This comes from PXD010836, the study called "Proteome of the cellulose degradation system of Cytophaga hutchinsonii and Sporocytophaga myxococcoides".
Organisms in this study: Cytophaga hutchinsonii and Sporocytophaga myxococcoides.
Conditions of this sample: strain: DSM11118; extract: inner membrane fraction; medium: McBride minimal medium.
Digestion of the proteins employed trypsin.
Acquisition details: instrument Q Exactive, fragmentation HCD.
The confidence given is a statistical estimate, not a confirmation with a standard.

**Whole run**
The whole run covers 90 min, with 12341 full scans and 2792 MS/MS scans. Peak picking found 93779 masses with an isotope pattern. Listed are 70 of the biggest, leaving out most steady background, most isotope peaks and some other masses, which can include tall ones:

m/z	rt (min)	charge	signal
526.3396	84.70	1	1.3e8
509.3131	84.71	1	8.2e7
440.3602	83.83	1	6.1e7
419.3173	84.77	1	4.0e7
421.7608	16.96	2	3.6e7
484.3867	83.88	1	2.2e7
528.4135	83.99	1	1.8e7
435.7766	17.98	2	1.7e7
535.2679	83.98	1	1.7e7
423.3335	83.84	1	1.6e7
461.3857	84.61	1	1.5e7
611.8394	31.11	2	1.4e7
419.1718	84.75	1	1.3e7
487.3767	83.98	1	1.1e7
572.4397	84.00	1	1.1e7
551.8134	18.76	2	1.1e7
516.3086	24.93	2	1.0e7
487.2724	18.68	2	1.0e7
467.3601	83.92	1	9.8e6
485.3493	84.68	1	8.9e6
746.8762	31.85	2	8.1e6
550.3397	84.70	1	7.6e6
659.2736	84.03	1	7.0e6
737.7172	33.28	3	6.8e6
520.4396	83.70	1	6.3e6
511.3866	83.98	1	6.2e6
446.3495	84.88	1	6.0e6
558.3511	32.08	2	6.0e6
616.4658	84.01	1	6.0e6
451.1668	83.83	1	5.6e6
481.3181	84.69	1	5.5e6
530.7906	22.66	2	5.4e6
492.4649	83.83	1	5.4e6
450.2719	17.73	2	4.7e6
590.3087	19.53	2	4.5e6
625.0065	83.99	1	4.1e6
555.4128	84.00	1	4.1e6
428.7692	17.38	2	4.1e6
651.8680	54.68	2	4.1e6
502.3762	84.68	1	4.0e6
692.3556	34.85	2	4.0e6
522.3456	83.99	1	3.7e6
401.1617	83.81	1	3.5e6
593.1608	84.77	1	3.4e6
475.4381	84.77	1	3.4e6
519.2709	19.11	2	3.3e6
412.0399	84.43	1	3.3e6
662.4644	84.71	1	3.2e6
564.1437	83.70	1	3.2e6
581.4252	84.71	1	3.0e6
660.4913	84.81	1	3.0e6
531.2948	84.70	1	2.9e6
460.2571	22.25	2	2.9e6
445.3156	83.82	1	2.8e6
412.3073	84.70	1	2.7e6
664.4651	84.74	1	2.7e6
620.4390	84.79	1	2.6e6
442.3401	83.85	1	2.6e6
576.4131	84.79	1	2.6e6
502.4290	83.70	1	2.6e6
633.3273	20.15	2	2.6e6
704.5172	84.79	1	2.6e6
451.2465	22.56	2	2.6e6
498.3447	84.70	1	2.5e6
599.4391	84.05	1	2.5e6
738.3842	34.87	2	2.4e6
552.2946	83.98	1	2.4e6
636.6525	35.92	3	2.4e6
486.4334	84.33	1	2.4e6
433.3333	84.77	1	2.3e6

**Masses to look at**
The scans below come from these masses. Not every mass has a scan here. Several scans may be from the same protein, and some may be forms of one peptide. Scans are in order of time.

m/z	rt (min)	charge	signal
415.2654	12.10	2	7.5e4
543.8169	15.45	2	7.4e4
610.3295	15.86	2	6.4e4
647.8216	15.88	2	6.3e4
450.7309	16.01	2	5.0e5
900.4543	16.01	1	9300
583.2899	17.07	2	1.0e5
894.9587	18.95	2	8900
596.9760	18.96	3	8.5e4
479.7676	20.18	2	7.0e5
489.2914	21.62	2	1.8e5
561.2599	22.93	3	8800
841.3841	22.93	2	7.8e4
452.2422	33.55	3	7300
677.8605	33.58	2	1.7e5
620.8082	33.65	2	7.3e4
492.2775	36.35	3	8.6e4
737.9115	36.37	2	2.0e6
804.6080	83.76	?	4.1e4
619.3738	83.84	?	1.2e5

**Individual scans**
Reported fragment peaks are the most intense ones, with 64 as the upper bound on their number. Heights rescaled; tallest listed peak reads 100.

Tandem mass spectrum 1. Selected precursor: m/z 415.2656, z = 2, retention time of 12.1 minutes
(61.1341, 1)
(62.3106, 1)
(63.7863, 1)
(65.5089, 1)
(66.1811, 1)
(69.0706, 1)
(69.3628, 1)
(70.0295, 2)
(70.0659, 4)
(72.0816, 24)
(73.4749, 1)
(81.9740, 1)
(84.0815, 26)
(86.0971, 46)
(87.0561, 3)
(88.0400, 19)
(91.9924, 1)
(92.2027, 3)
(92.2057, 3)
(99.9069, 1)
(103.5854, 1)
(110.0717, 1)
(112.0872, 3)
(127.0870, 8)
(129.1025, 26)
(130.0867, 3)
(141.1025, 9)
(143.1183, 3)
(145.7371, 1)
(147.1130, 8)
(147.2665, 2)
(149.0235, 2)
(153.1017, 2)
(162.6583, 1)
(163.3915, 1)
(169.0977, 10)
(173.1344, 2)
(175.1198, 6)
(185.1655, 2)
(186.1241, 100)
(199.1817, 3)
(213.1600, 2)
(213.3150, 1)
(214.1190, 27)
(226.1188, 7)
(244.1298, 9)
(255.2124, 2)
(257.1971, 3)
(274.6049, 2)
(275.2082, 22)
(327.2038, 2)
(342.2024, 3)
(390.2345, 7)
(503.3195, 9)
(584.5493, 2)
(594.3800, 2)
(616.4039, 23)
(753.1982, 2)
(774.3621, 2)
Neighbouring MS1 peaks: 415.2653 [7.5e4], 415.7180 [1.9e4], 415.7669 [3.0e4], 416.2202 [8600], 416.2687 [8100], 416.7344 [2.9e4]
Match: NVILDKK, 0.95
Protein: Chaperonin GroEL (groEL, A0A098L923)
Assignments:
* 72.08 = Imm-V
* 84.08 = Imm-K-NH3
* 86.10 = Imm-L/I
* 87.06 = a1
* 88.04 = Imm-D
* 129.10 = y1-H2O
* 130.09 = y1-NH3
* 147.11 = y1
* 185.17 = int VI-CO
* 186.12 = a2
* 213.16 = int VI
* 214.12 = b2
* 244.13 = int DK
* 257.20 = y2-H2O
* 275.21 = y2
* 327.20 = b3
* 342.20 = int ILD
* 390.23 = y3
* 503.32 = y4
* 616.40 = y5

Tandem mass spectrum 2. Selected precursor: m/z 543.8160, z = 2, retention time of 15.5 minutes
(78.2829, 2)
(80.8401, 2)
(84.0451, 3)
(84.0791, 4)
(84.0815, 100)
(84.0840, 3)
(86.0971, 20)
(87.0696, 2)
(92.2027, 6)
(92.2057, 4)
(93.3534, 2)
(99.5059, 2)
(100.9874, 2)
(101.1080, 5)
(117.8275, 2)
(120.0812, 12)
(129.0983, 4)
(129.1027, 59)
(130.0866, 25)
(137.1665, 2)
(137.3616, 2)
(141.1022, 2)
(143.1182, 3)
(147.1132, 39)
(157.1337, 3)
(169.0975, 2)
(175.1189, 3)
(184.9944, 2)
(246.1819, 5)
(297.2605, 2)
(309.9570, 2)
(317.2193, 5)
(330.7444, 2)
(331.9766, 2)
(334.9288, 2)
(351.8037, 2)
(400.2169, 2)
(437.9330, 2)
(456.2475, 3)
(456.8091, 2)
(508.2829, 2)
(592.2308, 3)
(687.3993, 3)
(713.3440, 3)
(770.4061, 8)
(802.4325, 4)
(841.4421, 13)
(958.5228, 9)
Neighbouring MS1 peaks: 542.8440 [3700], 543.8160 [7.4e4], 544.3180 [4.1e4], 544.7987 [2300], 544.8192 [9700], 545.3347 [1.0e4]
Match: KGVDALADAVK, 0.99
Protein: Chaperonin GroEL (groEL, A0A098L923)
Assignments:
* 84.08 = Imm-K-NH3
* 86.10 = Imm-L/I
* 101.11 = a1
* 129.10 = y1-H2O
* 130.09 = y1-NH3
* 147.11 = y1
* 169.10 = b2-NH3
* 246.18 = y2
* 317.22 = y3
* 400.22 = b4
* 687.40 = y7
* 770.41 = b8
* 802.43 = y8
* 841.44 = b9
* 958.52 = y10

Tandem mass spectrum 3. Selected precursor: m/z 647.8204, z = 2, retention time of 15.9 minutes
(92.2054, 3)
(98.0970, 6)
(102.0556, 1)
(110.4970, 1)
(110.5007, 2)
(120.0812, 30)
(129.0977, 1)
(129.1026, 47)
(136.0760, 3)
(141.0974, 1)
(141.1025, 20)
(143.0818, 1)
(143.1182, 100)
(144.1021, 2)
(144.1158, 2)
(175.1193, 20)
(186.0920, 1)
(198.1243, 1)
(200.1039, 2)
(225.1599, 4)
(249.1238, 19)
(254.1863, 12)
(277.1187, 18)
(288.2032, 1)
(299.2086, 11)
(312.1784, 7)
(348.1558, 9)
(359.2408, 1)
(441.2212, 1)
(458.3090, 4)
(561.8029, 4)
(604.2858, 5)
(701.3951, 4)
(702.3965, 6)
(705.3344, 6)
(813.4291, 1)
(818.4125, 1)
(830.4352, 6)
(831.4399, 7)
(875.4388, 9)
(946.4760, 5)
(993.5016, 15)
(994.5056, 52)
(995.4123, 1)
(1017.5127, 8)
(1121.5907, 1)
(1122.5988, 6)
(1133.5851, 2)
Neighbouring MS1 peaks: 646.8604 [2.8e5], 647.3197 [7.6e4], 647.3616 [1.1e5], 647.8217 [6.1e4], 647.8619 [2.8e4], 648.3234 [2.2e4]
Match: FEAAGLTYEHR isolated at M+1, 0.99
Protein: Isocitrate dehydrogenase [NADP] (MYP_109, A0A098L9R5)
Assignments:
* 102.06 = Imm-E
* 120.08 = Imm-F
* 136.08 = Imm-Y
* 175.12 = y1
* 200.10 = int AAG
* 249.12 = a2
* 277.12 = b2
* 312.18 = y2
* 348.16 = b3
* 441.22 = y3
* 604.29 = y4
* 705.33 = y5
* 818.41 = y6
* 875.44 = y7
* 946.48 = y8
* 1017.51 = y9

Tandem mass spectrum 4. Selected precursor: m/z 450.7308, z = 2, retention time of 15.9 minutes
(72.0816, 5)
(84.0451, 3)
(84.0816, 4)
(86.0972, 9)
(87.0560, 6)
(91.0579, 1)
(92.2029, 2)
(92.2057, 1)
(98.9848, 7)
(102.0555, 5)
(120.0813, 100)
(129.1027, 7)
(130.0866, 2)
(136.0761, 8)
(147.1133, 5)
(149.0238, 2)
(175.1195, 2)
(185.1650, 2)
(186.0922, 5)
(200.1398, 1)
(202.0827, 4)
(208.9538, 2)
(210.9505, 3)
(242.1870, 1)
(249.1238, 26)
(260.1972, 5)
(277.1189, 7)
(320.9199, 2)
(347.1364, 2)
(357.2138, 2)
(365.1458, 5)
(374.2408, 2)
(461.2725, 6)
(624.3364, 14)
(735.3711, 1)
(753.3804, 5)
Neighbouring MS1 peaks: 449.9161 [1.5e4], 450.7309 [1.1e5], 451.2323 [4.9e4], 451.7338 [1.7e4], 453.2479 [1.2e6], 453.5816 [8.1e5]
Match: FEYSNLK, 0.99
Protein: beta-glucosidase (MYP_4245, A0A098LJ93)
Assignments:
* 84.05 = Imm-E-H2O
* 84.08 = Imm-K-NH3
* 86.10 = Imm-L/I
* 87.06 = Imm-N
* 102.06 = Imm-E
* 120.08 = Imm-F
* 129.10 = y1-H2O
* 130.09 = y1-NH3
* 136.08 = Imm-Y
* 147.11 = y1
* 202.08 = int SN
* 242.19 = y2-H2O
* 249.12 = a2
* 260.20 = y2
* 277.12 = b2
* 347.14 = int YSN-H2O
* 357.21 = y3-NH3
* 365.15 = int YSN
* 374.24 = y3
* 461.27 = y4
* 624.34 = y5
* 735.37 = y6-H2O
* 753.38 = y6

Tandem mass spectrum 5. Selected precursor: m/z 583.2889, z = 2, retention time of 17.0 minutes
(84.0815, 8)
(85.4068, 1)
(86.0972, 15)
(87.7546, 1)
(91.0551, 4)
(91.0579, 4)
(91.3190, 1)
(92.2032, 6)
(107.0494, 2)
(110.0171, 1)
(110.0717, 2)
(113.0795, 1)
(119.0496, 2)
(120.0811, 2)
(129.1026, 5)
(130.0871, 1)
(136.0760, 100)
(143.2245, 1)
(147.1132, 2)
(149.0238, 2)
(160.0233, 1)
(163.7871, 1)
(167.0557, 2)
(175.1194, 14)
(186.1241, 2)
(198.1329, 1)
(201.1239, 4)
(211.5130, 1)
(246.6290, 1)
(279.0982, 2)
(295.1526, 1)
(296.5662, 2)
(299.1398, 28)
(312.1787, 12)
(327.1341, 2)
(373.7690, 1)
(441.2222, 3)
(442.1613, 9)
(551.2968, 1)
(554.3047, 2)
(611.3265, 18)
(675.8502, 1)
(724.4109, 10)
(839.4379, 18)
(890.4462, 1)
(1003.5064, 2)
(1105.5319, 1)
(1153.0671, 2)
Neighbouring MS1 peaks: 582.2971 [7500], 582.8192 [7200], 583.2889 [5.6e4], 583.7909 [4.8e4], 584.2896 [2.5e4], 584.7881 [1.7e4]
Match: YYDLGIEHR, 0.99
Protein: Isocitrate dehydrogenase [NADP] (MYP_109, A0A098L9R5)
Assignments:
* 86.10 = Imm-L/I
* 110.07 = Imm-H
* 136.08 = Imm-Y
* 175.12 = y1
* 279.10 = int YD
* 295.15 = y2-NH3
* 299.14 = a2
* 312.18 = y2
* 327.13 = b2
* 441.22 = y3
* 442.16 = b3
* 554.30 = y4
* 611.33 = y5
* 724.41 = y6
* 839.44 = y7

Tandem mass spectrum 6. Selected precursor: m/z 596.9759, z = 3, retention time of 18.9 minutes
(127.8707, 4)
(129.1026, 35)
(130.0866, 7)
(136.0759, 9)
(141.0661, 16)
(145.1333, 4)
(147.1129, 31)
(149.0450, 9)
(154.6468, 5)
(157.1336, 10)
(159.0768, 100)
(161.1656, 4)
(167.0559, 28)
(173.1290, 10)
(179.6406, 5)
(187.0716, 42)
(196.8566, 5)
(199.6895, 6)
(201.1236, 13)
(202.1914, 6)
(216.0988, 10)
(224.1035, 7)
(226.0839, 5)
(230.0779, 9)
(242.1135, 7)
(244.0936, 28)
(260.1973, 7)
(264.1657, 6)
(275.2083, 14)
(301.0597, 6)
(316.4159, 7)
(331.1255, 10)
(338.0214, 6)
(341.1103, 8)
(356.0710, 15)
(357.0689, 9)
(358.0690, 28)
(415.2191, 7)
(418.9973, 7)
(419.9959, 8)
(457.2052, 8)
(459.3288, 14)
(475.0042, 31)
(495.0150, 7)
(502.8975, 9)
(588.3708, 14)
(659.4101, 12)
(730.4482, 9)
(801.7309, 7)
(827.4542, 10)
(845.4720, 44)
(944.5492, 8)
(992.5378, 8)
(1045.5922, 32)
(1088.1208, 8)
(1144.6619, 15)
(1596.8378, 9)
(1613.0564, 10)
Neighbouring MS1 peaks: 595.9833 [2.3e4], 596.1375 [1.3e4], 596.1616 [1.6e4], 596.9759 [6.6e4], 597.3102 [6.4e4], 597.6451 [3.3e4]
Match: DATNDQVTVDAAEAIKK, 0.99
Protein: Isocitrate dehydrogenase [NADP] (MYP_109, A0A098L9R5)
Assignments:
* 129.10 = y1-H2O
* 130.09 = y1-NH3
* 147.11 = y1
* 159.08 = a2
* 173.13 = int VT-CO
* 187.07 = b2
* 201.12 = int VT
* 216.10 = int TN
* 230.08 = int ND
* 244.09 = int DQ
* 275.21 = y2
* 331.13 = int TND
* 415.22 = int VTVD
* 457.21 = int NDQV
* 459.33 = y4
* 588.37 = y5
* 659.41 = y6
* 730.45 = y7
* 827.45 = y8-H2O
* 845.47 = y8
* 944.55 = y9
* 1045.59 = y10
* 1144.66 = y11

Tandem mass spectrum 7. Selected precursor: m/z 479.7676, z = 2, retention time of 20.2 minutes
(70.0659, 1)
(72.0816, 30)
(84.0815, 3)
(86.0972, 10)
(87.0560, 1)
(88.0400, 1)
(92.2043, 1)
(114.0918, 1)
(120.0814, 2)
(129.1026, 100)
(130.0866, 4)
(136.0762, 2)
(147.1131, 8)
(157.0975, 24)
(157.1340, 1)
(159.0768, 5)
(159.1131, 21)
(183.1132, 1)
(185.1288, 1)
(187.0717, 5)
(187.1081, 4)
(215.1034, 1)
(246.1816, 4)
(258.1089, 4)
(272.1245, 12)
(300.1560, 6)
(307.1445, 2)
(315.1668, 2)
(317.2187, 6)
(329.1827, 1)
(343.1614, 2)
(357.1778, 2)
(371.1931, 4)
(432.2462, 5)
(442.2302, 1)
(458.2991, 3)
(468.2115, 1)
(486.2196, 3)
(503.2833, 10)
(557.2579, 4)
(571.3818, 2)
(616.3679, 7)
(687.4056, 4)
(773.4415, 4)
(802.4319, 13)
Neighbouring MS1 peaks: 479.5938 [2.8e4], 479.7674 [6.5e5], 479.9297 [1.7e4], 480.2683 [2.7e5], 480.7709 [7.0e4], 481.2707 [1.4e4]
Compared with scan 2, the neutral mass is about 128.10 Da lighter. The peaks in common include scan 2's y1, y2, y3, y7 and y8. Moved by the same mass: scan 2's b4 to 272.12 (b3 here).
Match: GVDALADAVK, 0.99
Protein: Chaperonin GroEL (groEL, A0A098L923)
Assignments:
* 72.08 = Imm-V
* 84.08 = Imm-K-NH3
* 86.10 = Imm-L/I
* 88.04 = Imm-D
* 129.10 = a2
* 130.09 = y1-NH3
* 147.11 = y1
* 157.10 = b2
* 157.13 = int AL-CO
* 159.08 = int DA-CO
* 185.13 = int AL
* 187.07 = int DA
* 187.11 = int VD-CO
* 215.10 = int VD
* 246.18 = y2
* 258.11 = int ADA
* 272.12 = b3
* 300.16 = int DAL
* 315.17 = a4
* 317.22 = y3
* 343.16 = b4
* 357.18 = int ADAV
* 371.19 = int DALA
* 432.25 = y4
* 503.28 = y5
* 616.37 = y6
* 687.41 = y7
* 802.43 = y8

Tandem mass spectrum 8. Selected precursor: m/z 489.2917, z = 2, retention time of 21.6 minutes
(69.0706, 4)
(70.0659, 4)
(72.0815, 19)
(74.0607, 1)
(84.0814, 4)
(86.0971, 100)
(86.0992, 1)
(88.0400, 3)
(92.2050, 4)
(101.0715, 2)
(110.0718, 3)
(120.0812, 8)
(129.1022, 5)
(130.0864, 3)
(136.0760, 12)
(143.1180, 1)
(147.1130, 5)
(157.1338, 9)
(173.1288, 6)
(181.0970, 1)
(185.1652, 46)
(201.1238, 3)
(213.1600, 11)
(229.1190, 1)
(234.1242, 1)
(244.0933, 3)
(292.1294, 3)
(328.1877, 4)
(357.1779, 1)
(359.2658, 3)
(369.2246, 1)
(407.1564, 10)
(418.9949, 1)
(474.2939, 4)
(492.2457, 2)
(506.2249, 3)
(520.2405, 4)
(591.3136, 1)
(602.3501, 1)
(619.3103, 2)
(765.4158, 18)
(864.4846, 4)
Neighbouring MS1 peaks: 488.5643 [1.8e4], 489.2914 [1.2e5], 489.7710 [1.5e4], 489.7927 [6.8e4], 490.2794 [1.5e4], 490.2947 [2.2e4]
Match: IVYQDLVK, 0.99
Protein: 2,3-bisphosphoglycerate-independent phosphoglycerate mutase (apgM, A0A6N4SWM5, Cytophaga hutchinsonii)
Assignments:
* 72.08 = Imm-V
* 84.08 = Imm-K-NH3
* 86.10 = Imm-L/I
* 88.04 = Imm-D
* 101.07 = Imm-Q
* 129.10 = y1-H2O
* 130.09 = y1-NH3
* 136.08 = Imm-Y
* 147.11 = y1
* 185.17 = a2
* 201.12 = int DL-CO
* 213.16 = b2
* 229.12 = int DL
* 244.09 = int QD
* 292.13 = int YQ
* 328.19 = int DLV
* 357.18 = int QDL
* 359.27 = y3
* 407.16 = int YQD
* 474.29 = y4
* 506.22 = int VYQD
* 520.24 = int YQDL
* 591.31 = a5
* 602.35 = y5
* 619.31 = b5
* 765.42 = y6
* 864.48 = y7

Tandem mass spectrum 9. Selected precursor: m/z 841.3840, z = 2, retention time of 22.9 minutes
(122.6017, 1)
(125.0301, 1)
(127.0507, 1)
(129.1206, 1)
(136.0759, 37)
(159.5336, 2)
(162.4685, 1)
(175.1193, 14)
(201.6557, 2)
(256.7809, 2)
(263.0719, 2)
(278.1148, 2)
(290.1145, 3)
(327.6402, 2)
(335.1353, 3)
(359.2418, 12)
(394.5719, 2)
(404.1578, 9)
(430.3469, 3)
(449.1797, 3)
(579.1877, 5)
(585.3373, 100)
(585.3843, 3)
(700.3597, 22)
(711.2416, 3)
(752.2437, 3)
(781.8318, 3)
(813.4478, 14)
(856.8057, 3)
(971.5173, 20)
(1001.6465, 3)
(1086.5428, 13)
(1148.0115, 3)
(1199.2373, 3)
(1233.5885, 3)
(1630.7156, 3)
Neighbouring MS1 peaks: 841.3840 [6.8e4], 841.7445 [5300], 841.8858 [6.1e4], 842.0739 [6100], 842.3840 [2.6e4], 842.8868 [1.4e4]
Match: GYNNM[Oxidation]DGTIDPEALR, 0.99
Protein: beta-glucosidase (MYP_4245, A0A098LJ93)
Assignments:
* 136.08 = Imm-Y
* 175.12 = y1
* 263.07 = int M[Oxidation]D
* 278.11 = int YN
* 335.14 = b3
* 359.24 = y3
* 449.18 = b4
* 579.19 = b5-NH3
* 585.34 = y5
* 700.36 = y6
* 711.24 = b6
* 813.45 = y7
* 971.52 = y9
* 1086.54 = y10
* 1233.59 = y11

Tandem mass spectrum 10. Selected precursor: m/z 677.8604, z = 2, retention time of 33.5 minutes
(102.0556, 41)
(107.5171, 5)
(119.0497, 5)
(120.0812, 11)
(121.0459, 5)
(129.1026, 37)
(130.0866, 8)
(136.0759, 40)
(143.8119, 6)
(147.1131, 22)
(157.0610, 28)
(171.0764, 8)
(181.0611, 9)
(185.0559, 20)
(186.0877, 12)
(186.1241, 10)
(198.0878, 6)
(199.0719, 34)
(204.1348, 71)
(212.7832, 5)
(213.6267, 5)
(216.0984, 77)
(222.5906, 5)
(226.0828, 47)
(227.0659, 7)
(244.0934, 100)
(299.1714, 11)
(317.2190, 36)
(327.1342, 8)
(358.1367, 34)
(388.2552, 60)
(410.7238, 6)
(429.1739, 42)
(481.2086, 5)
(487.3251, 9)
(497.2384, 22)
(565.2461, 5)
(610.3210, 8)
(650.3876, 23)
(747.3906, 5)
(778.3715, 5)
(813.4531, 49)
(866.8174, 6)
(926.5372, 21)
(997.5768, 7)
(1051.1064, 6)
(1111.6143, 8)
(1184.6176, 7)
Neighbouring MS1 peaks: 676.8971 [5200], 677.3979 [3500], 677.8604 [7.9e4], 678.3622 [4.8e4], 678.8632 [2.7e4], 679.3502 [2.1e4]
Match: NESPLYYVALGK isolated at M+1, 0.99
Protein: Uncharacterized protein (MYP_4029, A0A098LK18)
Assignments:
* 102.06 = Imm-E
* 129.10 = y1-H2O
* 130.09 = y1-NH3
* 136.08 = Imm-Y
* 147.11 = y1
* 186.12 = y2-H2O
* 204.13 = y2
* 216.10 = a2
* 226.08 = b2-H2O
* 227.07 = b2-NH3
* 244.09 = b2
* 317.22 = y3
* 327.13 = int YY
* 388.26 = y4
* 487.33 = y5
* 497.24 = int YYVA
* 650.39 = y6
* 813.45 = y7
* 926.54 = y8

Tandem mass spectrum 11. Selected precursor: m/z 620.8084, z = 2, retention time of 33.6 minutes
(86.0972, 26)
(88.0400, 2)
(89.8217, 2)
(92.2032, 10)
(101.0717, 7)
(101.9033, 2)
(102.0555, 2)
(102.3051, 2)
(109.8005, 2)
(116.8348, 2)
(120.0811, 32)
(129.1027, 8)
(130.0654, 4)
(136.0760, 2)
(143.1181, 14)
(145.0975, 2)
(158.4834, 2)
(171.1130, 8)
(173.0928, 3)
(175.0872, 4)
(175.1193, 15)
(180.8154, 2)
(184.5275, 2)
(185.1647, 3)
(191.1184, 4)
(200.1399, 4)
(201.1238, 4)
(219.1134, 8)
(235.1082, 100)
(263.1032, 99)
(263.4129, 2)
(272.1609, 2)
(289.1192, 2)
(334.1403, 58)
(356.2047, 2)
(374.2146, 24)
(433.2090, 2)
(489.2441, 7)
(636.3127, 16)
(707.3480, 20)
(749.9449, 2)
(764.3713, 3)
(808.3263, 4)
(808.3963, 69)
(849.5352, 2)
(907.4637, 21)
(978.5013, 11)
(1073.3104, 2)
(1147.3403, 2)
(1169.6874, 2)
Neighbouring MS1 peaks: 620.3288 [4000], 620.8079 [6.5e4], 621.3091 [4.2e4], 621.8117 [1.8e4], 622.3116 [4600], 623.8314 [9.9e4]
Match: DFAVTAFN[Deamidated]QAR, 0.99
Protein: Uncharacterized protein (MYP_767, A0A098L9F7)
Assignments:
* 88.04 = a1
* 101.07 = Imm-Q
* 120.08 = Imm-F
* 143.12 = int AV-CO
* 145.10 = int TA-CO
* 171.11 = int AV
* 173.09 = int TA
* 175.12 = y1
* 191.12 = int FA-CO
* 201.12 = int VT
* 219.11 = int FA
* 235.11 = a2
* 263.10 = b2
* 272.16 = int AVT
* 334.14 = b3
* 356.20 = y3-H2O
* 374.21 = y3
* 433.21 = b4
* 489.24 = y4
* 636.31 = y5
* 707.35 = y6
* 808.40 = y7
* 907.46 = y8
* 978.50 = y9

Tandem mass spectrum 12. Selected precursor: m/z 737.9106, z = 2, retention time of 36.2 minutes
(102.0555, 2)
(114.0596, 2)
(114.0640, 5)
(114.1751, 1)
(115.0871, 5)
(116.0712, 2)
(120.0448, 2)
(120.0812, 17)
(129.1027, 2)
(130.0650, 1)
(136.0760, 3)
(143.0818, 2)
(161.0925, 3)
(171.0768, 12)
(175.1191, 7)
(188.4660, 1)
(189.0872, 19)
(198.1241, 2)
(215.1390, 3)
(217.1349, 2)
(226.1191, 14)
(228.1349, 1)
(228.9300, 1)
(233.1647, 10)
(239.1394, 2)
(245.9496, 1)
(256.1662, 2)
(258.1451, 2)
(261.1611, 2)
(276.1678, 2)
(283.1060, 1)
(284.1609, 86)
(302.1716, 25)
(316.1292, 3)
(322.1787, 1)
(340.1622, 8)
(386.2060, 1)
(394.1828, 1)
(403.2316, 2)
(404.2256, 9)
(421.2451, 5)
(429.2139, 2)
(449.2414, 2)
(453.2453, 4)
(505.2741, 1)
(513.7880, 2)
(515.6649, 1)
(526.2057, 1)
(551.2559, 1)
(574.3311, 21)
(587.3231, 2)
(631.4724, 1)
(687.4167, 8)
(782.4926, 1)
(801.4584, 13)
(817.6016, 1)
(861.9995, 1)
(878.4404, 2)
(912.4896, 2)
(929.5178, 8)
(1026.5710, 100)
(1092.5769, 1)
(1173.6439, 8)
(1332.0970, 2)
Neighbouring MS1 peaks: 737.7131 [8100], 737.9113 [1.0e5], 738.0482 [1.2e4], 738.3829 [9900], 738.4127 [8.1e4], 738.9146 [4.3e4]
Match: STLFPQNIGIGATR, 0.99
Protein: beta-glucosidase (MYP_4245, A0A098LJ93)
Assignments:
* 120.08 = Imm-F
* 161.09 = a2
* 171.08 = b2-H2O
* 175.12 = y1
* 189.09 = b2
* 198.12 = int PQ-CO
* 215.14 = int TL
* 226.12 = int PQ
* 228.13 = int NI
* 233.16 = int LF-CO
* 261.16 = int LF
* 276.17 = y2
* 284.16 = b3-H2O
* 302.17 = b3
* 340.16 = int PQN
* 404.23 = y4
* 421.25 = a4
* 449.24 = b4
* 453.25 = int PQNI
* 505.27 = y10-NH3 2+
* 513.79 = y10 2+
* 574.33 = y6
* 587.32 = y11 2+
* 687.42 = y7
* 801.46 = y8
* 912.49 = y9-NH3
* 929.52 = y9
* 1026.57 = y10
* 1173.64 = y11

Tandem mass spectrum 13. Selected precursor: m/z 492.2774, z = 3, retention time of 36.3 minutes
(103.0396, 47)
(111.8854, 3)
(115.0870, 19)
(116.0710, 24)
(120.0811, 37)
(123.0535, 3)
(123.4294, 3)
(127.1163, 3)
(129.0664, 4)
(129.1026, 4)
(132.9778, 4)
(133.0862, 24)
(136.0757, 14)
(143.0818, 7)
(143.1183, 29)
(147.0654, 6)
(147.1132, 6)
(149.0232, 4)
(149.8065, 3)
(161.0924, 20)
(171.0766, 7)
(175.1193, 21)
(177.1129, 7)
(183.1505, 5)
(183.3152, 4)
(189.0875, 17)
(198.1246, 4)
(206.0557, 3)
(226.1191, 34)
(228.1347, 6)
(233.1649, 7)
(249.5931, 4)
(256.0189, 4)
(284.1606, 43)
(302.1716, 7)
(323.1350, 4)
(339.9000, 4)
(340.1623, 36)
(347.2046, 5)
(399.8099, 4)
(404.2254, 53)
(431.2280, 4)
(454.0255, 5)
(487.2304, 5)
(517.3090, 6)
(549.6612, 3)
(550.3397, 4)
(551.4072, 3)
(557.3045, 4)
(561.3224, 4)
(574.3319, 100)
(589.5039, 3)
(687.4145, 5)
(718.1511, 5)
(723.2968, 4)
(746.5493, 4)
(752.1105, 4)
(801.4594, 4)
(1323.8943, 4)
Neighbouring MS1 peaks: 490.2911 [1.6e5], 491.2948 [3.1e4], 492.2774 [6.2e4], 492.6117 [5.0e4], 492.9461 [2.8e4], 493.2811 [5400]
Same neutral mass as scan 12, in a different charge state and at about the same time. Recurring here: that scan's b2, b3, y1, y4, y6, y7 and y8.
Match: STLFPQNIGIGATR, 0.99
Protein: beta-glucosidase (MYP_4245, A0A098LJ93)
Assignments:
* 120.08 = Imm-F
* 129.07 = int GA
* 161.09 = a2
* 171.08 = b2-H2O
* 175.12 = y1
* 189.09 = b2
* 198.12 = int PQ-CO
* 226.12 = int PQ
* 228.13 = int NI
* 284.16 = b3-H2O
* 302.17 = b3
* 340.16 = int PQN
* 347.20 = y3
* 404.23 = y4
* 431.23 = b4-H2O
* 487.23 = int FPQN
* 517.31 = y5
* 557.30 = y6-NH3
* 574.33 = y6
* 687.41 = y7
* 801.46 = y8

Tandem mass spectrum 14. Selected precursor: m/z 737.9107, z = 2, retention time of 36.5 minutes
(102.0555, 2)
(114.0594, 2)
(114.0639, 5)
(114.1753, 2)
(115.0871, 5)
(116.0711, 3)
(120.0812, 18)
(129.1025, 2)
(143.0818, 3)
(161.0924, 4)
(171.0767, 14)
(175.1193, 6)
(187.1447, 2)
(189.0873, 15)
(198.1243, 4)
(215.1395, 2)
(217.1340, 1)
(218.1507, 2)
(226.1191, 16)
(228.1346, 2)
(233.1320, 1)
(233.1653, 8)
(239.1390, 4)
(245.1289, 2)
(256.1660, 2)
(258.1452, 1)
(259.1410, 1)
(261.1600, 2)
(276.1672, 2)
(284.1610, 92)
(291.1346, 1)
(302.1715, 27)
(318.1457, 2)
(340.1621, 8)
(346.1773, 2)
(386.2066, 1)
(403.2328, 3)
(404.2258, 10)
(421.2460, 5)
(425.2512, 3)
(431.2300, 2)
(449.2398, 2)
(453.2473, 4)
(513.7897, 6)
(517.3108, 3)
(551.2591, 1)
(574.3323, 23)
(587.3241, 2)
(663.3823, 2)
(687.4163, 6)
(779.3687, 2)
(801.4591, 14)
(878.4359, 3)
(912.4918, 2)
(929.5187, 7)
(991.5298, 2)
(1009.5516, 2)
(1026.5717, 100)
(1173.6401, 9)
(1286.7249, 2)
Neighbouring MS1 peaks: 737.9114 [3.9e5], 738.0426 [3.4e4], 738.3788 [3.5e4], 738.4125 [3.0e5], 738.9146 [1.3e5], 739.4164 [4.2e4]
Same precursor as scan 12 and at about the same time. Recurring here: scan 12's y6, y7, y8, y9, y10, y10 2+, y11 and y11 2+.
Match: STLFPQNIGIGATR, 0.99
Protein: beta-glucosidase (MYP_4245, A0A098LJ93)
Assignments:
* 120.08 = Imm-F
* 161.09 = a2
* 171.08 = b2-H2O
* 175.12 = y1
* 187.14 = int TL-CO
* 189.09 = b2
* 198.12 = int PQ-CO
* 215.14 = int TL
* 217.13 = int FP-CO
* 226.12 = int PQ
* 228.13 = int NI
* 233.17 = int LF-CO
* 245.13 = int FP
* 259.14 = y2-NH3
* 261.16 = int LF
* 276.17 = y2
* 284.16 = b3-H2O
* 302.17 = b3
* 340.16 = int PQN
* 404.23 = y4
* 421.25 = a4
* 431.23 = b4-H2O
* 449.24 = b4
* 453.25 = int PQNI
* 513.79 = y10 2+
* 517.31 = y5
* 574.33 = y6
* 587.32 = y11 2+
* 687.42 = y7
* 801.46 = y8
* 912.49 = y9-NH3
* 929.52 = y9
* 1009.55 = y10-NH3
* 1026.57 = y10
* 1173.64 = y11
* 1286.72 = y12

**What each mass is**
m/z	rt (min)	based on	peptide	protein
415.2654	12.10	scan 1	NVILDKK	groEL
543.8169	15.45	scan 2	KGVDALADAVK	groEL
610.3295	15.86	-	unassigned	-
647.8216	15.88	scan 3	FEAAGLTYEHR isolated at M+1	Isocitrate dehydrogenase [NADP] (A0A098L9R5)
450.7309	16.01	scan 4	FEYSNLK	beta-glucosidase (A0A098LJ93)
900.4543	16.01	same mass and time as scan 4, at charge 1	FEYSNLK	beta-glucosidase (A0A098LJ93)
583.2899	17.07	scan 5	YYDLGIEHR	Isocitrate dehydrogenase [NADP] (A0A098L9R5)
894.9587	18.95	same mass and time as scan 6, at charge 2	DATNDQVTVDAAEAIKK	Isocitrate dehydrogenase [NADP] (A0A098L9R5)
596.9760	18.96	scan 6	DATNDQVTVDAAEAIKK	Isocitrate dehydrogenase [NADP] (A0A098L9R5)
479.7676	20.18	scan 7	GVDALADAVK	groEL
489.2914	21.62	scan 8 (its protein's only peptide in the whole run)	IVYQDLVK	apgM (rests on one peptide)
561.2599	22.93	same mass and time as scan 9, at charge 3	GYNNM[Oxidation]DGTIDPEALR	beta-glucosidase (A0A098LJ93)
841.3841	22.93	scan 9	GYNNM[Oxidation]DGTIDPEALR	beta-glucosidase (A0A098LJ93)
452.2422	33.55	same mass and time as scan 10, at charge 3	NESPLYYVALGK isolated at M+1	Uncharacterized protein (A0A098LK18)
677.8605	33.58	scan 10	NESPLYYVALGK isolated at M+1	Uncharacterized protein (A0A098LK18)
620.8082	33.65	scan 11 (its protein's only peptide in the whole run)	DFAVTAFN[Deamidated]QAR	Uncharacterized protein (A0A098L9F7) (rests on one peptide)
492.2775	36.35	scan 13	STLFPQNIGIGATR	beta-glucosidase (A0A098LJ93)
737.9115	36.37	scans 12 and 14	STLFPQNIGIGATR	beta-glucosidase (A0A098LJ93)
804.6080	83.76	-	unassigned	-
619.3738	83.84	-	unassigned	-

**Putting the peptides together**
- Scans 1, 2 and 7: 3 peptides of Chaperonin GroEL (groEL, A0A098L923). These scans cover residues 17-27 and 36-42 of its 543 residues.
- Scans 3, 5 and 6: 3 peptides of Isocitrate dehydrogenase [NADP] (MYP_109, A0A098L9R5). These scans cover residues 41-66 and 238-248 of its 410 residues.
- Scans 4, 9, 12, 13 and 14: 3 peptides of beta-glucosidase (MYP_4245, A0A098LJ93). These scans cover residues 38-52, 113-126 and 623-629 of its 734 residues.